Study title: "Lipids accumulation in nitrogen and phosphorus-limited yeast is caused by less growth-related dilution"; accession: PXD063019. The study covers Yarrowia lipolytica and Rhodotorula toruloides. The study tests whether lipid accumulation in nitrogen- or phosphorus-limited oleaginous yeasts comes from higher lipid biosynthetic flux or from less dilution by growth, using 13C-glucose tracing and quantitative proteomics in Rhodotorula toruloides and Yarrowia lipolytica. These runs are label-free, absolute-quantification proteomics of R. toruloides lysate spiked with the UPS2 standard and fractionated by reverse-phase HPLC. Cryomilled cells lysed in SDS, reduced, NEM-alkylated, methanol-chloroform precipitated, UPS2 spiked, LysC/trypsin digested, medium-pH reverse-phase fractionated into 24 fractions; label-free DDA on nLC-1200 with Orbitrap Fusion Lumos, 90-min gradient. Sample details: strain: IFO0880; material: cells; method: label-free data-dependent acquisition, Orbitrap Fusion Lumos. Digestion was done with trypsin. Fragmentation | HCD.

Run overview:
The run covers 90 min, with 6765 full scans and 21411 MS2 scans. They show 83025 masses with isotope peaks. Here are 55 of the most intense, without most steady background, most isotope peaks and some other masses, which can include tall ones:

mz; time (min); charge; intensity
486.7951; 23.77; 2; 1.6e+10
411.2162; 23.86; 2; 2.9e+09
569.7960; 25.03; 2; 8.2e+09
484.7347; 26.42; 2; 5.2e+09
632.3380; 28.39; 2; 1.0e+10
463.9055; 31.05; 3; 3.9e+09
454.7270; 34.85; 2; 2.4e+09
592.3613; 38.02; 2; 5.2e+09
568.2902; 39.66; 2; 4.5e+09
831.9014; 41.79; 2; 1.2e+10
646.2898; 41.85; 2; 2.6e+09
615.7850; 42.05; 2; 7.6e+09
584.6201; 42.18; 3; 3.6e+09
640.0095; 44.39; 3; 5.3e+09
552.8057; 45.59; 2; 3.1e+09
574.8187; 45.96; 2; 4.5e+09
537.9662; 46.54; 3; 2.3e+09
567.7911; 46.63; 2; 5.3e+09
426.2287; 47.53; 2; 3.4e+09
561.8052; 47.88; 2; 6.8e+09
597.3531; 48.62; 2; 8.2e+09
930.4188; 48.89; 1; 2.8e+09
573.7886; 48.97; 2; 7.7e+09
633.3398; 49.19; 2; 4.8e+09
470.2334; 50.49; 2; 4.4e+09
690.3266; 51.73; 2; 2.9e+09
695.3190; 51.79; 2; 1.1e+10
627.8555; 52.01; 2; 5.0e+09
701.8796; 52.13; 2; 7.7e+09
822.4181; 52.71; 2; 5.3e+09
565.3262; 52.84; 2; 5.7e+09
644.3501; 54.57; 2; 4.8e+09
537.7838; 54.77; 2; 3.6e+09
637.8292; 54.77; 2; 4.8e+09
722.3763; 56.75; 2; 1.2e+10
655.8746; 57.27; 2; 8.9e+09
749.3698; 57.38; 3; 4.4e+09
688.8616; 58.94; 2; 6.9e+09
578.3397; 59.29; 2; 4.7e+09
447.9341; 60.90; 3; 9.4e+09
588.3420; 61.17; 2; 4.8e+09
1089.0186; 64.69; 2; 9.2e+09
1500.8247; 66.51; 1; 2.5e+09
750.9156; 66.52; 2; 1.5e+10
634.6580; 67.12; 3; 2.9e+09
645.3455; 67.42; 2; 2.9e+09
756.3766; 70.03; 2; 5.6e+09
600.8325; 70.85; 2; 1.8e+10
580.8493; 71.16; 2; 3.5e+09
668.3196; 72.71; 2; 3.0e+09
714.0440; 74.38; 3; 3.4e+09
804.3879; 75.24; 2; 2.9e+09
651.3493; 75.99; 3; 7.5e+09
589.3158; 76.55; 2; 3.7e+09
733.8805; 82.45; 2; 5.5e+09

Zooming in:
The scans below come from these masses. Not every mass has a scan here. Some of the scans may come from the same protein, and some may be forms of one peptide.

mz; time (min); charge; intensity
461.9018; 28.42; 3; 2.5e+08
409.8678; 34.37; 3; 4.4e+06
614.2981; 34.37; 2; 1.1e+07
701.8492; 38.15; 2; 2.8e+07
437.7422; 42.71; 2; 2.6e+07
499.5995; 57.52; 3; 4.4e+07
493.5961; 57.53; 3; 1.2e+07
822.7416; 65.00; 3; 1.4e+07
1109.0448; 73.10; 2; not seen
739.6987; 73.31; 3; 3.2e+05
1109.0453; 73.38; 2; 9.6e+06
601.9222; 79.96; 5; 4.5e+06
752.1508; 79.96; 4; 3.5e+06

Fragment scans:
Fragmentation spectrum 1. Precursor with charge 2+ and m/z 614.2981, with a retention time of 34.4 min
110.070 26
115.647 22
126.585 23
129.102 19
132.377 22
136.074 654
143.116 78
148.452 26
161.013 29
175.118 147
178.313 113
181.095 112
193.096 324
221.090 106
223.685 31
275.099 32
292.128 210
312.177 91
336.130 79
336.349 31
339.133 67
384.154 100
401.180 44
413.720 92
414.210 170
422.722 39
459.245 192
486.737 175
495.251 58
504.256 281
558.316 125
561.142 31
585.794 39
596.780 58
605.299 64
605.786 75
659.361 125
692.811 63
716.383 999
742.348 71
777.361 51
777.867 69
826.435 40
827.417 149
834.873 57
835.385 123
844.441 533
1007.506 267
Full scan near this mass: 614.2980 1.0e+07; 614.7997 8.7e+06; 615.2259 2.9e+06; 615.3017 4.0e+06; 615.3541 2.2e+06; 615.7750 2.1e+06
What each peak is: {"175.118": "y1", "312.177": "y2", "459.245": "y3", "558.316": "y4", "659.361": "y5", "716.383": "y6", "844.441": "y7", "422.722": "y7^2", "1007.506": "y8", "504.256": "y8^2", "221.090": "b2", "384.154": "b3", "826.435": "y7-H2O", "827.417": "y7-NH3", "413.720": "y7-H2O^2", "414.210": "y7-NH3^2", "495.251": "y8-H2O^2", "193.096": "a2", "605.299": "prec-H2O^2", "605.786": "prec-NH3^2", "292.128": "int. YQ", "110.070": "imm(H)", "136.074": "imm(Y)"}
Peptide call: GYYQGTVFHR
Estimated confidence: very strong
Other candidates: none found
From: Peptidyl-prolyl cis-trans isomerase (FGENESH: predicted gene_7.382, A0A0K3CLQ2)

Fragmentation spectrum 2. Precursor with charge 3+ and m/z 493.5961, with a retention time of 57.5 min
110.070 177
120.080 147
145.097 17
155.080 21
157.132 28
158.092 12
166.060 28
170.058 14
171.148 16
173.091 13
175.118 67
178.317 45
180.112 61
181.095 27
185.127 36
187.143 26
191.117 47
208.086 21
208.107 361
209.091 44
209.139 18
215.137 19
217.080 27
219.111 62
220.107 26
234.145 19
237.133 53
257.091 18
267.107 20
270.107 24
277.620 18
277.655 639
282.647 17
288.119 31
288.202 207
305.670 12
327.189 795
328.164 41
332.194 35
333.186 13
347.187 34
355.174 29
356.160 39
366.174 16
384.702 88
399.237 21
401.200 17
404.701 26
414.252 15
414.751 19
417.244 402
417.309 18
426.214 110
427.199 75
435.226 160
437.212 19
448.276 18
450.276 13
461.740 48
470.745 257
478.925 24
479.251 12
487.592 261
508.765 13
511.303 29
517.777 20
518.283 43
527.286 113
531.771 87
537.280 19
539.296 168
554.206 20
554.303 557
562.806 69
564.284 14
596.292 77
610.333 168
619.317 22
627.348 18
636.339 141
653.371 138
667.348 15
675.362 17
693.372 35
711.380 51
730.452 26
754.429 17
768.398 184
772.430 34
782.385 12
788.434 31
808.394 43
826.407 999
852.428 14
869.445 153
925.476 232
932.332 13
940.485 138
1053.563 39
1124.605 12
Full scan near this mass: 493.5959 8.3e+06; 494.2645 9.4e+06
What each peak is: no assignments
Peptide call: not identified

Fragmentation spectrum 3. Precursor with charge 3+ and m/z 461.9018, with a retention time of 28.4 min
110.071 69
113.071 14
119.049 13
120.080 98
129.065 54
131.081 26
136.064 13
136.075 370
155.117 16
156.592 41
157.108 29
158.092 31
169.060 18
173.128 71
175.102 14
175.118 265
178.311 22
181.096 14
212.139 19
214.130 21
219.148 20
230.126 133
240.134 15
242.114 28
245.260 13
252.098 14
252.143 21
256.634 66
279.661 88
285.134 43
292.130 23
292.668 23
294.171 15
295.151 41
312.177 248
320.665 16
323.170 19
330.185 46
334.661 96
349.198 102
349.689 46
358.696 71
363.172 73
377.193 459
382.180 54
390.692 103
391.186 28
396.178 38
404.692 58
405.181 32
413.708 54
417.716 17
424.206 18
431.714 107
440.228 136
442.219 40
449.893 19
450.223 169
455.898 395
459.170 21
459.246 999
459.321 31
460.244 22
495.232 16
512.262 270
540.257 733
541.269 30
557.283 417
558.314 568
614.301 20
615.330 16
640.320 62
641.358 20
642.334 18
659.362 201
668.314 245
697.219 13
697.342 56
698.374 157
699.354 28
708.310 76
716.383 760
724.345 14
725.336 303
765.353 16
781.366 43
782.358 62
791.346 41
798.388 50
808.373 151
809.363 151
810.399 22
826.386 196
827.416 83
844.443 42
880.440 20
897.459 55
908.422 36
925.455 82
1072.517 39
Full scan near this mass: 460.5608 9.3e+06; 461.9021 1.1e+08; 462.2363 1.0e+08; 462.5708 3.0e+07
Against scan 1, this peptide measures about 156.10 Da heavier. The peaks in common include that scan's y1, y2, y3, y4, y5, y6 and y7. Moved by the same mass: that scan's b2 to 377.193 (b3 here), b3 to 540.257 (b4 here).
What each peak is: {"175.118": "y1", "312.177": "y2", "156.592": "y2^2", "459.246": "y3", "230.126": "y3^2", "558.314": "y4", "279.661": "y4^2", "659.362": "y5", "330.185": "y5^2", "716.383": "y6", "358.696": "y6^2", "844.443": "y7", "614.301": "y10^2", "214.130": "b2", "377.193": "b3", "540.257": "b4", "668.314": "b5", "334.661": "b5^2", "725.336": "b6", "363.172": "b6^2", "826.386": "b7", "925.455": "b8", "1072.517": "b9", "157.108": "y1-H2O", "158.092": "y1-NH3", "295.151": "y2-NH3", "442.219": "y3-NH3", "642.334": "y5-NH3", "698.374": "y6-H2O", "699.354": "y6-NH3", "349.689": "y6-H2O^2", "827.416": "y7-NH3", "708.310": "b6-NH3", "808.373": "b7-H2O", "809.363": "b7-NH3", "404.692": "b7-H2O^2", "405.181": "b7-NH3^2", "908.422": "b8-NH3", "349.198": "a3", "512.262": "a4", "640.320": "a5", "697.342": "a6", "798.388": "a7", "897.459": "a8", "455.898": "prec-H2O^3", "285.134": "int. FH", "292.130": "int. YQ", "110.071": "imm(H)", "120.080": "imm(F)", "136.075": "imm(Y)"}
Peptide call: RGYYQGTVFHR
Estimated confidence: very strong
Other candidates: none found
From: Peptidyl-prolyl cis-trans isomerase (FGENESH: predicted gene_7.382, A0A0K3CLQ2)

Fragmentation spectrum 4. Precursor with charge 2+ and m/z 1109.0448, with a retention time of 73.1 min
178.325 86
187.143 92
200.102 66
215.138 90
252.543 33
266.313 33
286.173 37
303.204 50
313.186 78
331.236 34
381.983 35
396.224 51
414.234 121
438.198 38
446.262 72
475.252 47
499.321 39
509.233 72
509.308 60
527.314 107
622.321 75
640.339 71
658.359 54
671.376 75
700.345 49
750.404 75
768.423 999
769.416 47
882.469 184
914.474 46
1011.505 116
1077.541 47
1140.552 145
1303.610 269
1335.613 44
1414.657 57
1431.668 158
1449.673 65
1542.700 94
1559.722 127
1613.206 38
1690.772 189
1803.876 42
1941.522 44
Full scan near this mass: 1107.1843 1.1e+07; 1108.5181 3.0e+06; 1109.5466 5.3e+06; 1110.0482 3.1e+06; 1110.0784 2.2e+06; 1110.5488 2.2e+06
What each peak is: {"331.236": "y3", "446.262": "y4", "671.376": "y6", "768.423": "y7", "882.469": "y8", "1011.505": "y9", "1140.552": "y10", "1303.610": "y11", "1431.668": "y12", "1559.722": "y13", "1690.772": "y14", "1803.876": "y15", "215.138": "b2", "286.173": "b3", "414.234": "b4", "527.314": "b5", "658.359": "b6", "914.474": "b8", "1077.541": "b9", "1335.613": "b11", "1449.673": "b12", "750.404": "y7-H2O", "1414.657": "y12-NH3", "1542.700": "y13-NH3", "396.224": "b4-H2O", "509.308": "b5-H2O", "640.339": "b6-H2O", "187.143": "a2", "499.321": "a5", "200.102": "int. AQ", "313.186": "int. IAQ", "438.198": "int. ENPP", "509.233": "int. PPQDA", "622.321": "int. PPQDAI"}
Peptide call: TIAQLMQQYEENPPQDAIK
Estimated confidence: very strong
Other candidates: none found
From: Synaptobrevin homolog YKT6 (RHTO0S_01e04940g, A0A061ALR9)

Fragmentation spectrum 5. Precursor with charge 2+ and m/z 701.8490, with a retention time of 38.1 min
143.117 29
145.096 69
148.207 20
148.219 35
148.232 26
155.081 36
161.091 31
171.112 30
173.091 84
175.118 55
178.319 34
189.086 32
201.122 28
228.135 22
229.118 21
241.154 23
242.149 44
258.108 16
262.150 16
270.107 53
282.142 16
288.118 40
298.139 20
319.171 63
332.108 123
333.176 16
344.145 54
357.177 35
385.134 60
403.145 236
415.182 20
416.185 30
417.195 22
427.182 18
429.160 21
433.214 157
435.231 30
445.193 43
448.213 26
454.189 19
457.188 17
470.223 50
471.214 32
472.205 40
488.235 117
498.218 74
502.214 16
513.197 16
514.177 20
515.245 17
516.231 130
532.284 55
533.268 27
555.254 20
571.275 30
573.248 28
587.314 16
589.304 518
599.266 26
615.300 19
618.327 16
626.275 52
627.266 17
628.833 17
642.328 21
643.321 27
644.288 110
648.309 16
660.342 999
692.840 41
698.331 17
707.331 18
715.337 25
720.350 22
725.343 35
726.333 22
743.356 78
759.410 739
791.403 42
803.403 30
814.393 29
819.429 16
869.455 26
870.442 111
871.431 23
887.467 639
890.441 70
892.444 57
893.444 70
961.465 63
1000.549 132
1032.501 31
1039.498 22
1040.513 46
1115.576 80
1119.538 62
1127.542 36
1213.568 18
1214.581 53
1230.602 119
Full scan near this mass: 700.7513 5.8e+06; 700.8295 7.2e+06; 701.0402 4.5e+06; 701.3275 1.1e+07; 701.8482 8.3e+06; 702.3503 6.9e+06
What each peak is: {"175.118": "y1", "262.150": "y2", "319.171": "y3", "433.214": "y4", "532.284": "y5", "589.304": "y6", "660.342": "y7", "759.410": "y8", "887.467": "y9", "1000.549": "y10", "1115.576": "y11", "1230.602": "y12", "173.091": "b2", "288.118": "b3", "403.145": "b4", "516.231": "b5", "644.288": "b6", "743.356": "b7", "814.393": "b8", "416.185": "y4-NH3", "642.328": "y7-H2O", "643.321": "y7-NH3", "869.455": "y9-H2O", "870.442": "y9-NH3", "435.231": "y9-H2O^2", "1213.568": "y12-NH3", "155.081": "b2-H2O", "270.107": "b3-H2O", "385.134": "b4-H2O", "498.218": "b5-H2O", "626.275": "b6-H2O", "627.266": "b6-NH3", "725.343": "b7-H2O", "726.333": "b7-NH3", "145.096": "a2", "488.235": "a5", "692.840": "prec-H2O^2", "201.122": "int. DL-CO", "228.135": "int. QV", "229.118": "int. DL", "242.149": "int. LQ", "332.108": "int. TDD", "344.145": "int. DDL", "357.177": "int. DLQ", "445.193": "int. TDDL", "472.205": "int. DDLQ"}
Peptide call: ATDDLQVAGVNGSR
Estimated confidence: very strong
Other candidates: none found
From: DNA replication checkpoint mediator MRC1 domain-containing protein (FGENESH: predicted gene_6.440, A0A0K3CGE9)
Probably mixed in: AVLSAASNAAVASDR/2 at m/z 701.87, with b2 171.112, y4 448.213, y8 803.403, y10 961.465, y11 1032.501, y12 1119.538

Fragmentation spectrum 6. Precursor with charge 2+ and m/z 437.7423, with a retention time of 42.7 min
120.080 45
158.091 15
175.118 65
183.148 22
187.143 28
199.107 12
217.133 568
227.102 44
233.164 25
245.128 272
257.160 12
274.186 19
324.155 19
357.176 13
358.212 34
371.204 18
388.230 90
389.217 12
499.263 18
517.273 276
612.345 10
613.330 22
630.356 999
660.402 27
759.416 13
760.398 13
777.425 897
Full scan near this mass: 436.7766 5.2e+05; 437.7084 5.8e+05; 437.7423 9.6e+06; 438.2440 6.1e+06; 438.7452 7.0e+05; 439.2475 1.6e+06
What each peak is: {"175.118": "y1", "274.186": "y2", "388.230": "y3", "517.273": "y4", "630.356": "y5", "777.425": "y6", "389.217": "y6^2", "245.128": "b2", "358.212": "b3", "158.091": "y1-NH3", "257.160": "y2-NH3", "371.204": "y3-NH3", "499.263": "y4-H2O", "612.345": "y5-H2O", "613.330": "y5-NH3", "759.416": "y6-H2O", "760.398": "y6-NH3", "217.133": "a2", "357.176": "int. LEN", "120.080": "imm(F)"}
Peptide call: PFLENVR
Estimated confidence: very strong
Other candidates: none found
From: BY PROTMAP: gi|472587229|gb|EMS24728.1| regulator of G protein signaling [Rhodosporidium toruloides NP11] gi|647401153|emb|CDR47189.1| RHTO0S14e00474g1_1 [Rhodosporidium toruloides] (FGENESH: predicted gene_2.520, A0A0K3CAC6)

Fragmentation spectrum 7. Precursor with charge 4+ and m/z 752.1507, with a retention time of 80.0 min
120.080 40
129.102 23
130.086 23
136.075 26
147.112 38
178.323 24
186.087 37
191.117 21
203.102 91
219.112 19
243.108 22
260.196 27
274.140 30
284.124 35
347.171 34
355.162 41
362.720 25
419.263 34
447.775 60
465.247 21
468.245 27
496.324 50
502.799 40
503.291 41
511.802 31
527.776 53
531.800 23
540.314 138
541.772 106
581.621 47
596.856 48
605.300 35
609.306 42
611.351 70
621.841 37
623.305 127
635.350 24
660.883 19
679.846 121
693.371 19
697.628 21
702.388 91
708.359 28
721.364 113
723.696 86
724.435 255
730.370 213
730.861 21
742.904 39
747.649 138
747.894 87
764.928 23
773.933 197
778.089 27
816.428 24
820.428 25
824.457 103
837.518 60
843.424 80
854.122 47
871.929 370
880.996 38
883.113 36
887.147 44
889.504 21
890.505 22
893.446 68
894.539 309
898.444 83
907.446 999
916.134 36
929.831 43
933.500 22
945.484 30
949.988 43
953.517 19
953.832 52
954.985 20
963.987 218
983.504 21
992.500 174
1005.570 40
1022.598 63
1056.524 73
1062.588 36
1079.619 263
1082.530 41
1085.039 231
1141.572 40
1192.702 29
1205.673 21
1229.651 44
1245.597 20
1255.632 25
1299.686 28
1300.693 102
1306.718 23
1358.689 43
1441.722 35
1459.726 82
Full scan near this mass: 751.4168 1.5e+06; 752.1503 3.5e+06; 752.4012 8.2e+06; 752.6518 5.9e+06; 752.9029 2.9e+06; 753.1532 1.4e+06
What each peak is: {"147.112": "y1", "260.196": "y2", "496.324": "y4", "611.351": "y5", "724.435": "y6", "362.720": "y6^2", "837.518": "y7", "419.263": "y7^2", "894.539": "y8", "447.775": "y8^2", "1022.598": "y9", "511.802": "y9^2", "1079.619": "y10", "540.314": "y10^2", "1192.702": "y11", "596.856": "y11^2", "660.883": "y13^2", "773.933": "y15^2", "824.457": "y16^2", "880.996": "y17^2", "778.089": "y21^3", "816.428": "y22^3", "854.122": "y23^3", "887.147": "y24^3", "929.831": "y25^3", "697.628": "y25^4", "953.517": "y26^3", "219.112": "b2", "347.171": "b3", "945.484": "b8", "1082.530": "b9", "541.772": "b9^2", "1245.597": "b10", "623.305": "b10^2", "1358.689": "b11", "679.846": "b11^2", "1459.726": "b12", "730.370": "b12^2", "843.424": "b14^2", "871.929": "b15^2", "581.621": "b15^3", "907.446": "b16^2", "605.300": "b16^3", "963.987": "b17^2", "992.500": "b18^2", "1056.524": "b19^2", "1085.039": "b20^2", "723.696": "b20^3", "1141.572": "b21^2", "1255.632": "b23^2", "883.113": "b24^3", "916.134": "b25^3", "953.832": "b26^3", "129.102": "y1-H2O", "130.086": "y1-NH3", "1005.570": "y9-NH3", "502.799": "y9-H2O^2", "503.291": "y9-NH3^2", "1062.588": "y10-NH3", "531.800": "y10-NH3^2", "764.928": "y15-H2O^2", "1441.722": "b12-H2O", "721.364": "b12-H2O^2", "898.444": "b16-H2O^2", "954.985": "b17-H2O^2", "191.117": "a2", "747.649": "prec-H2O^4", "747.894": "prec-NH3^4", "186.087": "int. GQ", "243.108": "int. GQG", "284.124": "int. PEG", "355.162": "int. PEGA", "465.247": "int. IDHV", "468.245": "int. PEGAI", "120.080": "imm(F)", "136.075": "imm(Y)"}
Peptide call: FAQVLDRDHYLTPEGAIGQGIIDHVLK
Estimated confidence: very strong
Other candidates: none found
From: ATP-dependent Clp protease proteolytic subunit (FGENESH: predicted gene_1.306, A0A0K3C7J9)

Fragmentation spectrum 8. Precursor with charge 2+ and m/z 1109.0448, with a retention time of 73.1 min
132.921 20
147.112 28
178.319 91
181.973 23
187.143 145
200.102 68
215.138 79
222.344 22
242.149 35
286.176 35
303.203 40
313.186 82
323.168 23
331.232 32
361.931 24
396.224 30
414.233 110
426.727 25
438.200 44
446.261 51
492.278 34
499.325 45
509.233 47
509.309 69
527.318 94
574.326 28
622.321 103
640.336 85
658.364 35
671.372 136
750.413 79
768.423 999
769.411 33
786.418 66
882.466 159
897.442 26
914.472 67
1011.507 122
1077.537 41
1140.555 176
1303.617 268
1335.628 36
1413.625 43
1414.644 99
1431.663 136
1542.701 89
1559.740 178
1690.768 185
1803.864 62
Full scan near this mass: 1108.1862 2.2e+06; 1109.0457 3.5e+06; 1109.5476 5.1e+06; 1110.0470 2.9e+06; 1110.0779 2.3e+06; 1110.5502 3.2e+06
Same precursor as scan 4 and at about the same time. Recurring here: scan 4's y8, y9, y10, y11, y12, y13, y14 and y15.
What each peak is: {"147.112": "y1", "331.232": "y3", "446.261": "y4", "574.326": "y5", "671.372": "y6", "768.423": "y7", "882.466": "y8", "1011.507": "y9", "1140.555": "y10", "1303.617": "y11", "1431.663": "y12", "1559.740": "y13", "1690.768": "y14", "1803.864": "y15", "215.138": "b2", "286.176": "b3", "414.233": "b4", "527.318": "b5", "658.364": "b6", "786.418": "b7", "914.472": "b8", "1077.537": "b9", "1335.628": "b11", "750.413": "y7-H2O", "1414.644": "y12-NH3", "1542.701": "y13-NH3", "396.224": "b4-H2O", "509.309": "b5-H2O", "640.336": "b6-H2O", "897.442": "b8-NH3", "187.143": "a2", "499.325": "a5", "200.102": "int. AQ", "242.149": "int. QL", "313.186": "int. IAQ", "323.168": "int. PPQ", "438.200": "int. ENPP", "509.233": "int. PPQDA", "622.321": "int. PPQDAI"}
Peptide call: TIAQLMQQYEENPPQDAIK
Estimated confidence: very strong
Other candidates: none found
From: Synaptobrevin homolog YKT6 (RHTO0S_01e04940g, A0A061ALR9)

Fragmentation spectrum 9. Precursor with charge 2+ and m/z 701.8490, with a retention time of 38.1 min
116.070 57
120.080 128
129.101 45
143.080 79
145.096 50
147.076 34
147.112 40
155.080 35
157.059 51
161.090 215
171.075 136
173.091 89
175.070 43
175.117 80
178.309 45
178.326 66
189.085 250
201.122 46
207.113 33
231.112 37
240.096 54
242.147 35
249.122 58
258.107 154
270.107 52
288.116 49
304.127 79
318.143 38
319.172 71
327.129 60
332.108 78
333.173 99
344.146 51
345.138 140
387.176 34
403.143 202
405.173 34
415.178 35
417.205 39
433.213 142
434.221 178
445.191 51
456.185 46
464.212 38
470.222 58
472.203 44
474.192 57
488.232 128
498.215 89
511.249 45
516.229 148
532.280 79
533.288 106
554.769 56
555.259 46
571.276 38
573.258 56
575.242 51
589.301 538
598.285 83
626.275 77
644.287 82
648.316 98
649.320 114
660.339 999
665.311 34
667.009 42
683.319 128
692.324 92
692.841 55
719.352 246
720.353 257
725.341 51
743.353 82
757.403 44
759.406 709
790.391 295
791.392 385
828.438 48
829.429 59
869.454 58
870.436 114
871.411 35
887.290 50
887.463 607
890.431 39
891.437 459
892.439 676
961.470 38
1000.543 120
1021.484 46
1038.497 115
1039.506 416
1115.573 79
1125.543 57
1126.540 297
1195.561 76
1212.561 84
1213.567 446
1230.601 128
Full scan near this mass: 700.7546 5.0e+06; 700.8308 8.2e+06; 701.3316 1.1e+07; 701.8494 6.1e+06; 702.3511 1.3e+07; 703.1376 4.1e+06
Same precursor as scan 5 and at about the same time. Recurring here: scan 5's y5, y6, y7, y8, y9, y10, y11 and y12.
What each peak is: {"175.117": "y1", "319.172": "y3", "433.213": "y4", "532.280": "y5", "589.301": "y6", "660.339": "y7", "759.406": "y8", "887.463": "y9", "1000.543": "y10", "1115.573": "y11", "1230.601": "y12", "173.091": "b2", "288.116": "b3", "403.143": "b4", "516.229": "b5", "644.287": "b6", "743.353": "b7", "871.411": "b9", "869.454": "y9-H2O", "870.436": "y9-NH3", "1213.567": "y12-NH3", "155.080": "b2-H2O", "270.107": "b3-H2O", "498.215": "b5-H2O", "626.275": "b6-H2O", "725.341": "b7-H2O", "145.096": "a2", "488.232": "a5", "692.841": "prec-H2O^2", "242.147": "int. LQ", "332.108": "int. TDD", "445.191": "int. TDDL", "472.203": "int. DDLQ"}
Peptide call: ATDDLQVAGVNGSR
Estimated confidence: very strong
Other candidates: none found
From: DNA replication checkpoint mediator MRC1 domain-containing protein (FGENESH: predicted gene_6.440, A0A0K3CGE9)

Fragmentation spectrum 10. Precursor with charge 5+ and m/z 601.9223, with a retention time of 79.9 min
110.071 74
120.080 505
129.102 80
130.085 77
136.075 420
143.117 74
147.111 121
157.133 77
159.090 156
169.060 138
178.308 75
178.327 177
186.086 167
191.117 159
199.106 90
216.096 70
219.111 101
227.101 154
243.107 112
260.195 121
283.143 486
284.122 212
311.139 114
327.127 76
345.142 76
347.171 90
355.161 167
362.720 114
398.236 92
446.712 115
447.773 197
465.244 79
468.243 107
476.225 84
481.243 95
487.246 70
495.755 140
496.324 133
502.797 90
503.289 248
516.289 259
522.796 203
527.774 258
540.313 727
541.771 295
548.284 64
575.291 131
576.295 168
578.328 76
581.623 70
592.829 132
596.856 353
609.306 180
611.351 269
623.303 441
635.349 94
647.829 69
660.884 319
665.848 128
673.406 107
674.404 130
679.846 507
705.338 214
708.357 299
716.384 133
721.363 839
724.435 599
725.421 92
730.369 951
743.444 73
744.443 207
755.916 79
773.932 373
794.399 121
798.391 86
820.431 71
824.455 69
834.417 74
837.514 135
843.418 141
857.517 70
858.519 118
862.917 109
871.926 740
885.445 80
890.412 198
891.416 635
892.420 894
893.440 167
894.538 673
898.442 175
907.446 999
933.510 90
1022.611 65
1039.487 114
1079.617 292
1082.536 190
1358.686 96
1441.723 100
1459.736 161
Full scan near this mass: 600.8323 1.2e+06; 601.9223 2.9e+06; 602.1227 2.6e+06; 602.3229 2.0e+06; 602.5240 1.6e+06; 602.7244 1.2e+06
The same neutral mass as scan 7, at another charge and at about the same time. Shared peaks include scan 7's y8, y8^2, y10, y10^2, y11^2, y13^2, y15^2 and y16^2.
What each peak is: {"147.111": "y1", "260.195": "y2", "496.324": "y4", "611.351": "y5", "724.435": "y6", "362.720": "y6^2", "837.514": "y7", "894.538": "y8", "447.773": "y8^2", "1079.617": "y10", "540.313": "y10^2", "596.856": "y11^2", "398.236": "y11^3", "660.884": "y13^2", "773.932": "y15^2", "516.289": "y15^3", "824.455": "y16^2", "219.111": "b2", "347.171": "b3", "1082.536": "b9", "541.771": "b9^2", "623.303": "b10^2", "1358.686": "b11", "679.846": "b11^2", "1459.736": "b12", "730.369": "b12^2", "487.246": "b12^3", "843.418": "b14^2", "871.926": "b15^2", "581.623": "b15^3", "907.446": "b16^2", "129.102": "y1-H2O", "130.085": "y1-NH3", "502.797": "y9-H2O^2", "503.289": "y9-NH3^2", "1441.723": "b12-H2O", "721.363": "b12-H2O^2", "834.417": "b14-H2O^2", "862.917": "b15-H2O^2", "898.442": "b16-H2O^2", "191.117": "a2", "186.086": "int. GQ", "199.106": "int. TP", "227.101": "int. PE", "243.107": "int. GQG", "284.122": "int. PEG", "355.161": "int. PEGA", "465.244": "int. IDHV", "468.243": "int. PEGAI", "110.071": "imm(H)", "120.080": "imm(F)", "136.075": "imm(Y)"}
Peptide call: FAQVLDRDHYLTPEGAIGQGIIDHVLK
Estimated confidence: very strong
Other candidates: none found
From: ATP-dependent Clp protease proteolytic subunit (FGENESH: predicted gene_1.306, A0A0K3C7J9)

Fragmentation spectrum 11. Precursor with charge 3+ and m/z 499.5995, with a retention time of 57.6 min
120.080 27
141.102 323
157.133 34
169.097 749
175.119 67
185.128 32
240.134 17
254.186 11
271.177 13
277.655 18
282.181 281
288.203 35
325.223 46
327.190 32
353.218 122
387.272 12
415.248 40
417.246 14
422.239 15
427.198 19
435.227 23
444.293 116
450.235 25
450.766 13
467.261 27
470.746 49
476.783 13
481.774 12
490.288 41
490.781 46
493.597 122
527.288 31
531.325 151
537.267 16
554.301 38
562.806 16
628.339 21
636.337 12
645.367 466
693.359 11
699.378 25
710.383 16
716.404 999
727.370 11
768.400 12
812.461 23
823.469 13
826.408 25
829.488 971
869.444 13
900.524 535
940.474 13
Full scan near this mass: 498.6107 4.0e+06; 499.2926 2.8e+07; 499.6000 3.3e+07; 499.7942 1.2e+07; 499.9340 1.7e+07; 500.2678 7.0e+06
What each peak is: {"175.119": "y1", "288.203": "y2", "417.246": "y3", "554.301": "y4", "277.655": "y4^2", "327.190": "y5^2", "768.400": "y6", "869.444": "y7", "435.227": "y7^2", "940.474": "y8", "470.746": "y8^2", "527.288": "y9^2", "562.806": "y10^2", "636.337": "y11^2", "628.339": "b6", "271.177": "y2-NH3", "427.198": "b4-NH3", "826.408": "b8-H2O", "493.597": "prec-H2O^3", "120.080": "imm(F)"}
Peptide call: QPFALATDVHELR
Estimated confidence: strong
Other candidates: none found
From: FGENESH: predicted gene_2.151 protein (FGENESH: predicted gene_2.151, A0A0K3CD60)

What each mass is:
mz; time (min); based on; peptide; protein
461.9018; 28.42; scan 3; RGYYQGTVFHR; Peptidyl-prolyl cis-trans isomerase (A0A0K3CLQ2)
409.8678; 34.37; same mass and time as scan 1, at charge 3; GYYQGTVFHR; Peptidyl-prolyl cis-trans isomerase (A0A0K3CLQ2)
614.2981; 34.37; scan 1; GYYQGTVFHR; Peptidyl-prolyl cis-trans isomerase (A0A0K3CLQ2)
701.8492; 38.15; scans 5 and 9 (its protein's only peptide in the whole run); ATDDLQVAGVNGSR; DNA replication checkpoint mediator MRC1 domain-containing protein (A0A0K3CGE9) (rests on one peptide)
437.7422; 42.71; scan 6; PFLENVR; BY PROTMAP: gi|472587229|gb|EMS24728.1| regulator of G protein signaling [Rhodosporidium toruloides NP11] gi|647401153|emb|CDR47189.1| RHTO0S14e00474g1_1 [Rhodosporidium toruloides] (A0A0K3CAC6)
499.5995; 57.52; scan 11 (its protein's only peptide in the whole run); QPFALATDVHELR; FGENESH: predicted gene_2.151 protein (A0A0K3CD60) (rests on one peptide)
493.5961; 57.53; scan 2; unknown; -
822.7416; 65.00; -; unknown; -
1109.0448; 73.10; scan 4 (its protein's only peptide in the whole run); TIAQLMQQYEENPPQDAIK; Synaptobrevin homolog YKT6 (A0A061ALR9) (rests on one peptide)
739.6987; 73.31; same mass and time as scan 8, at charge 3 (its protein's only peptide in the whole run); TIAQLMQQYEENPPQDAIK; Synaptobrevin homolog YKT6 (A0A061ALR9) (rests on one peptide)
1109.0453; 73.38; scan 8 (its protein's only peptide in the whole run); TIAQLMQQYEENPPQDAIK; Synaptobrevin homolog YKT6 (A0A061ALR9) (rests on one peptide)
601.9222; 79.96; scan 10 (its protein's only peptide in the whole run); FAQVLDRDHYLTPEGAIGQGIIDHVLK; ATP-dependent Clp protease proteolytic subunit (A0A0K3C7J9) (rests on one peptide)
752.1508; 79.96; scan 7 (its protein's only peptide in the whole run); FAQVLDRDHYLTPEGAIGQGIIDHVLK; ATP-dependent Clp protease proteolytic subunit (A0A0K3C7J9) (rests on one peptide)

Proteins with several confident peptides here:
- Scans 1 and 3: 2 peptides of Peptidyl-prolyl cis-trans isomerase (FGENESH: predicted gene_7.382, A0A0K3CLQ2). These scans cover residues 36-46 of its 158 residues.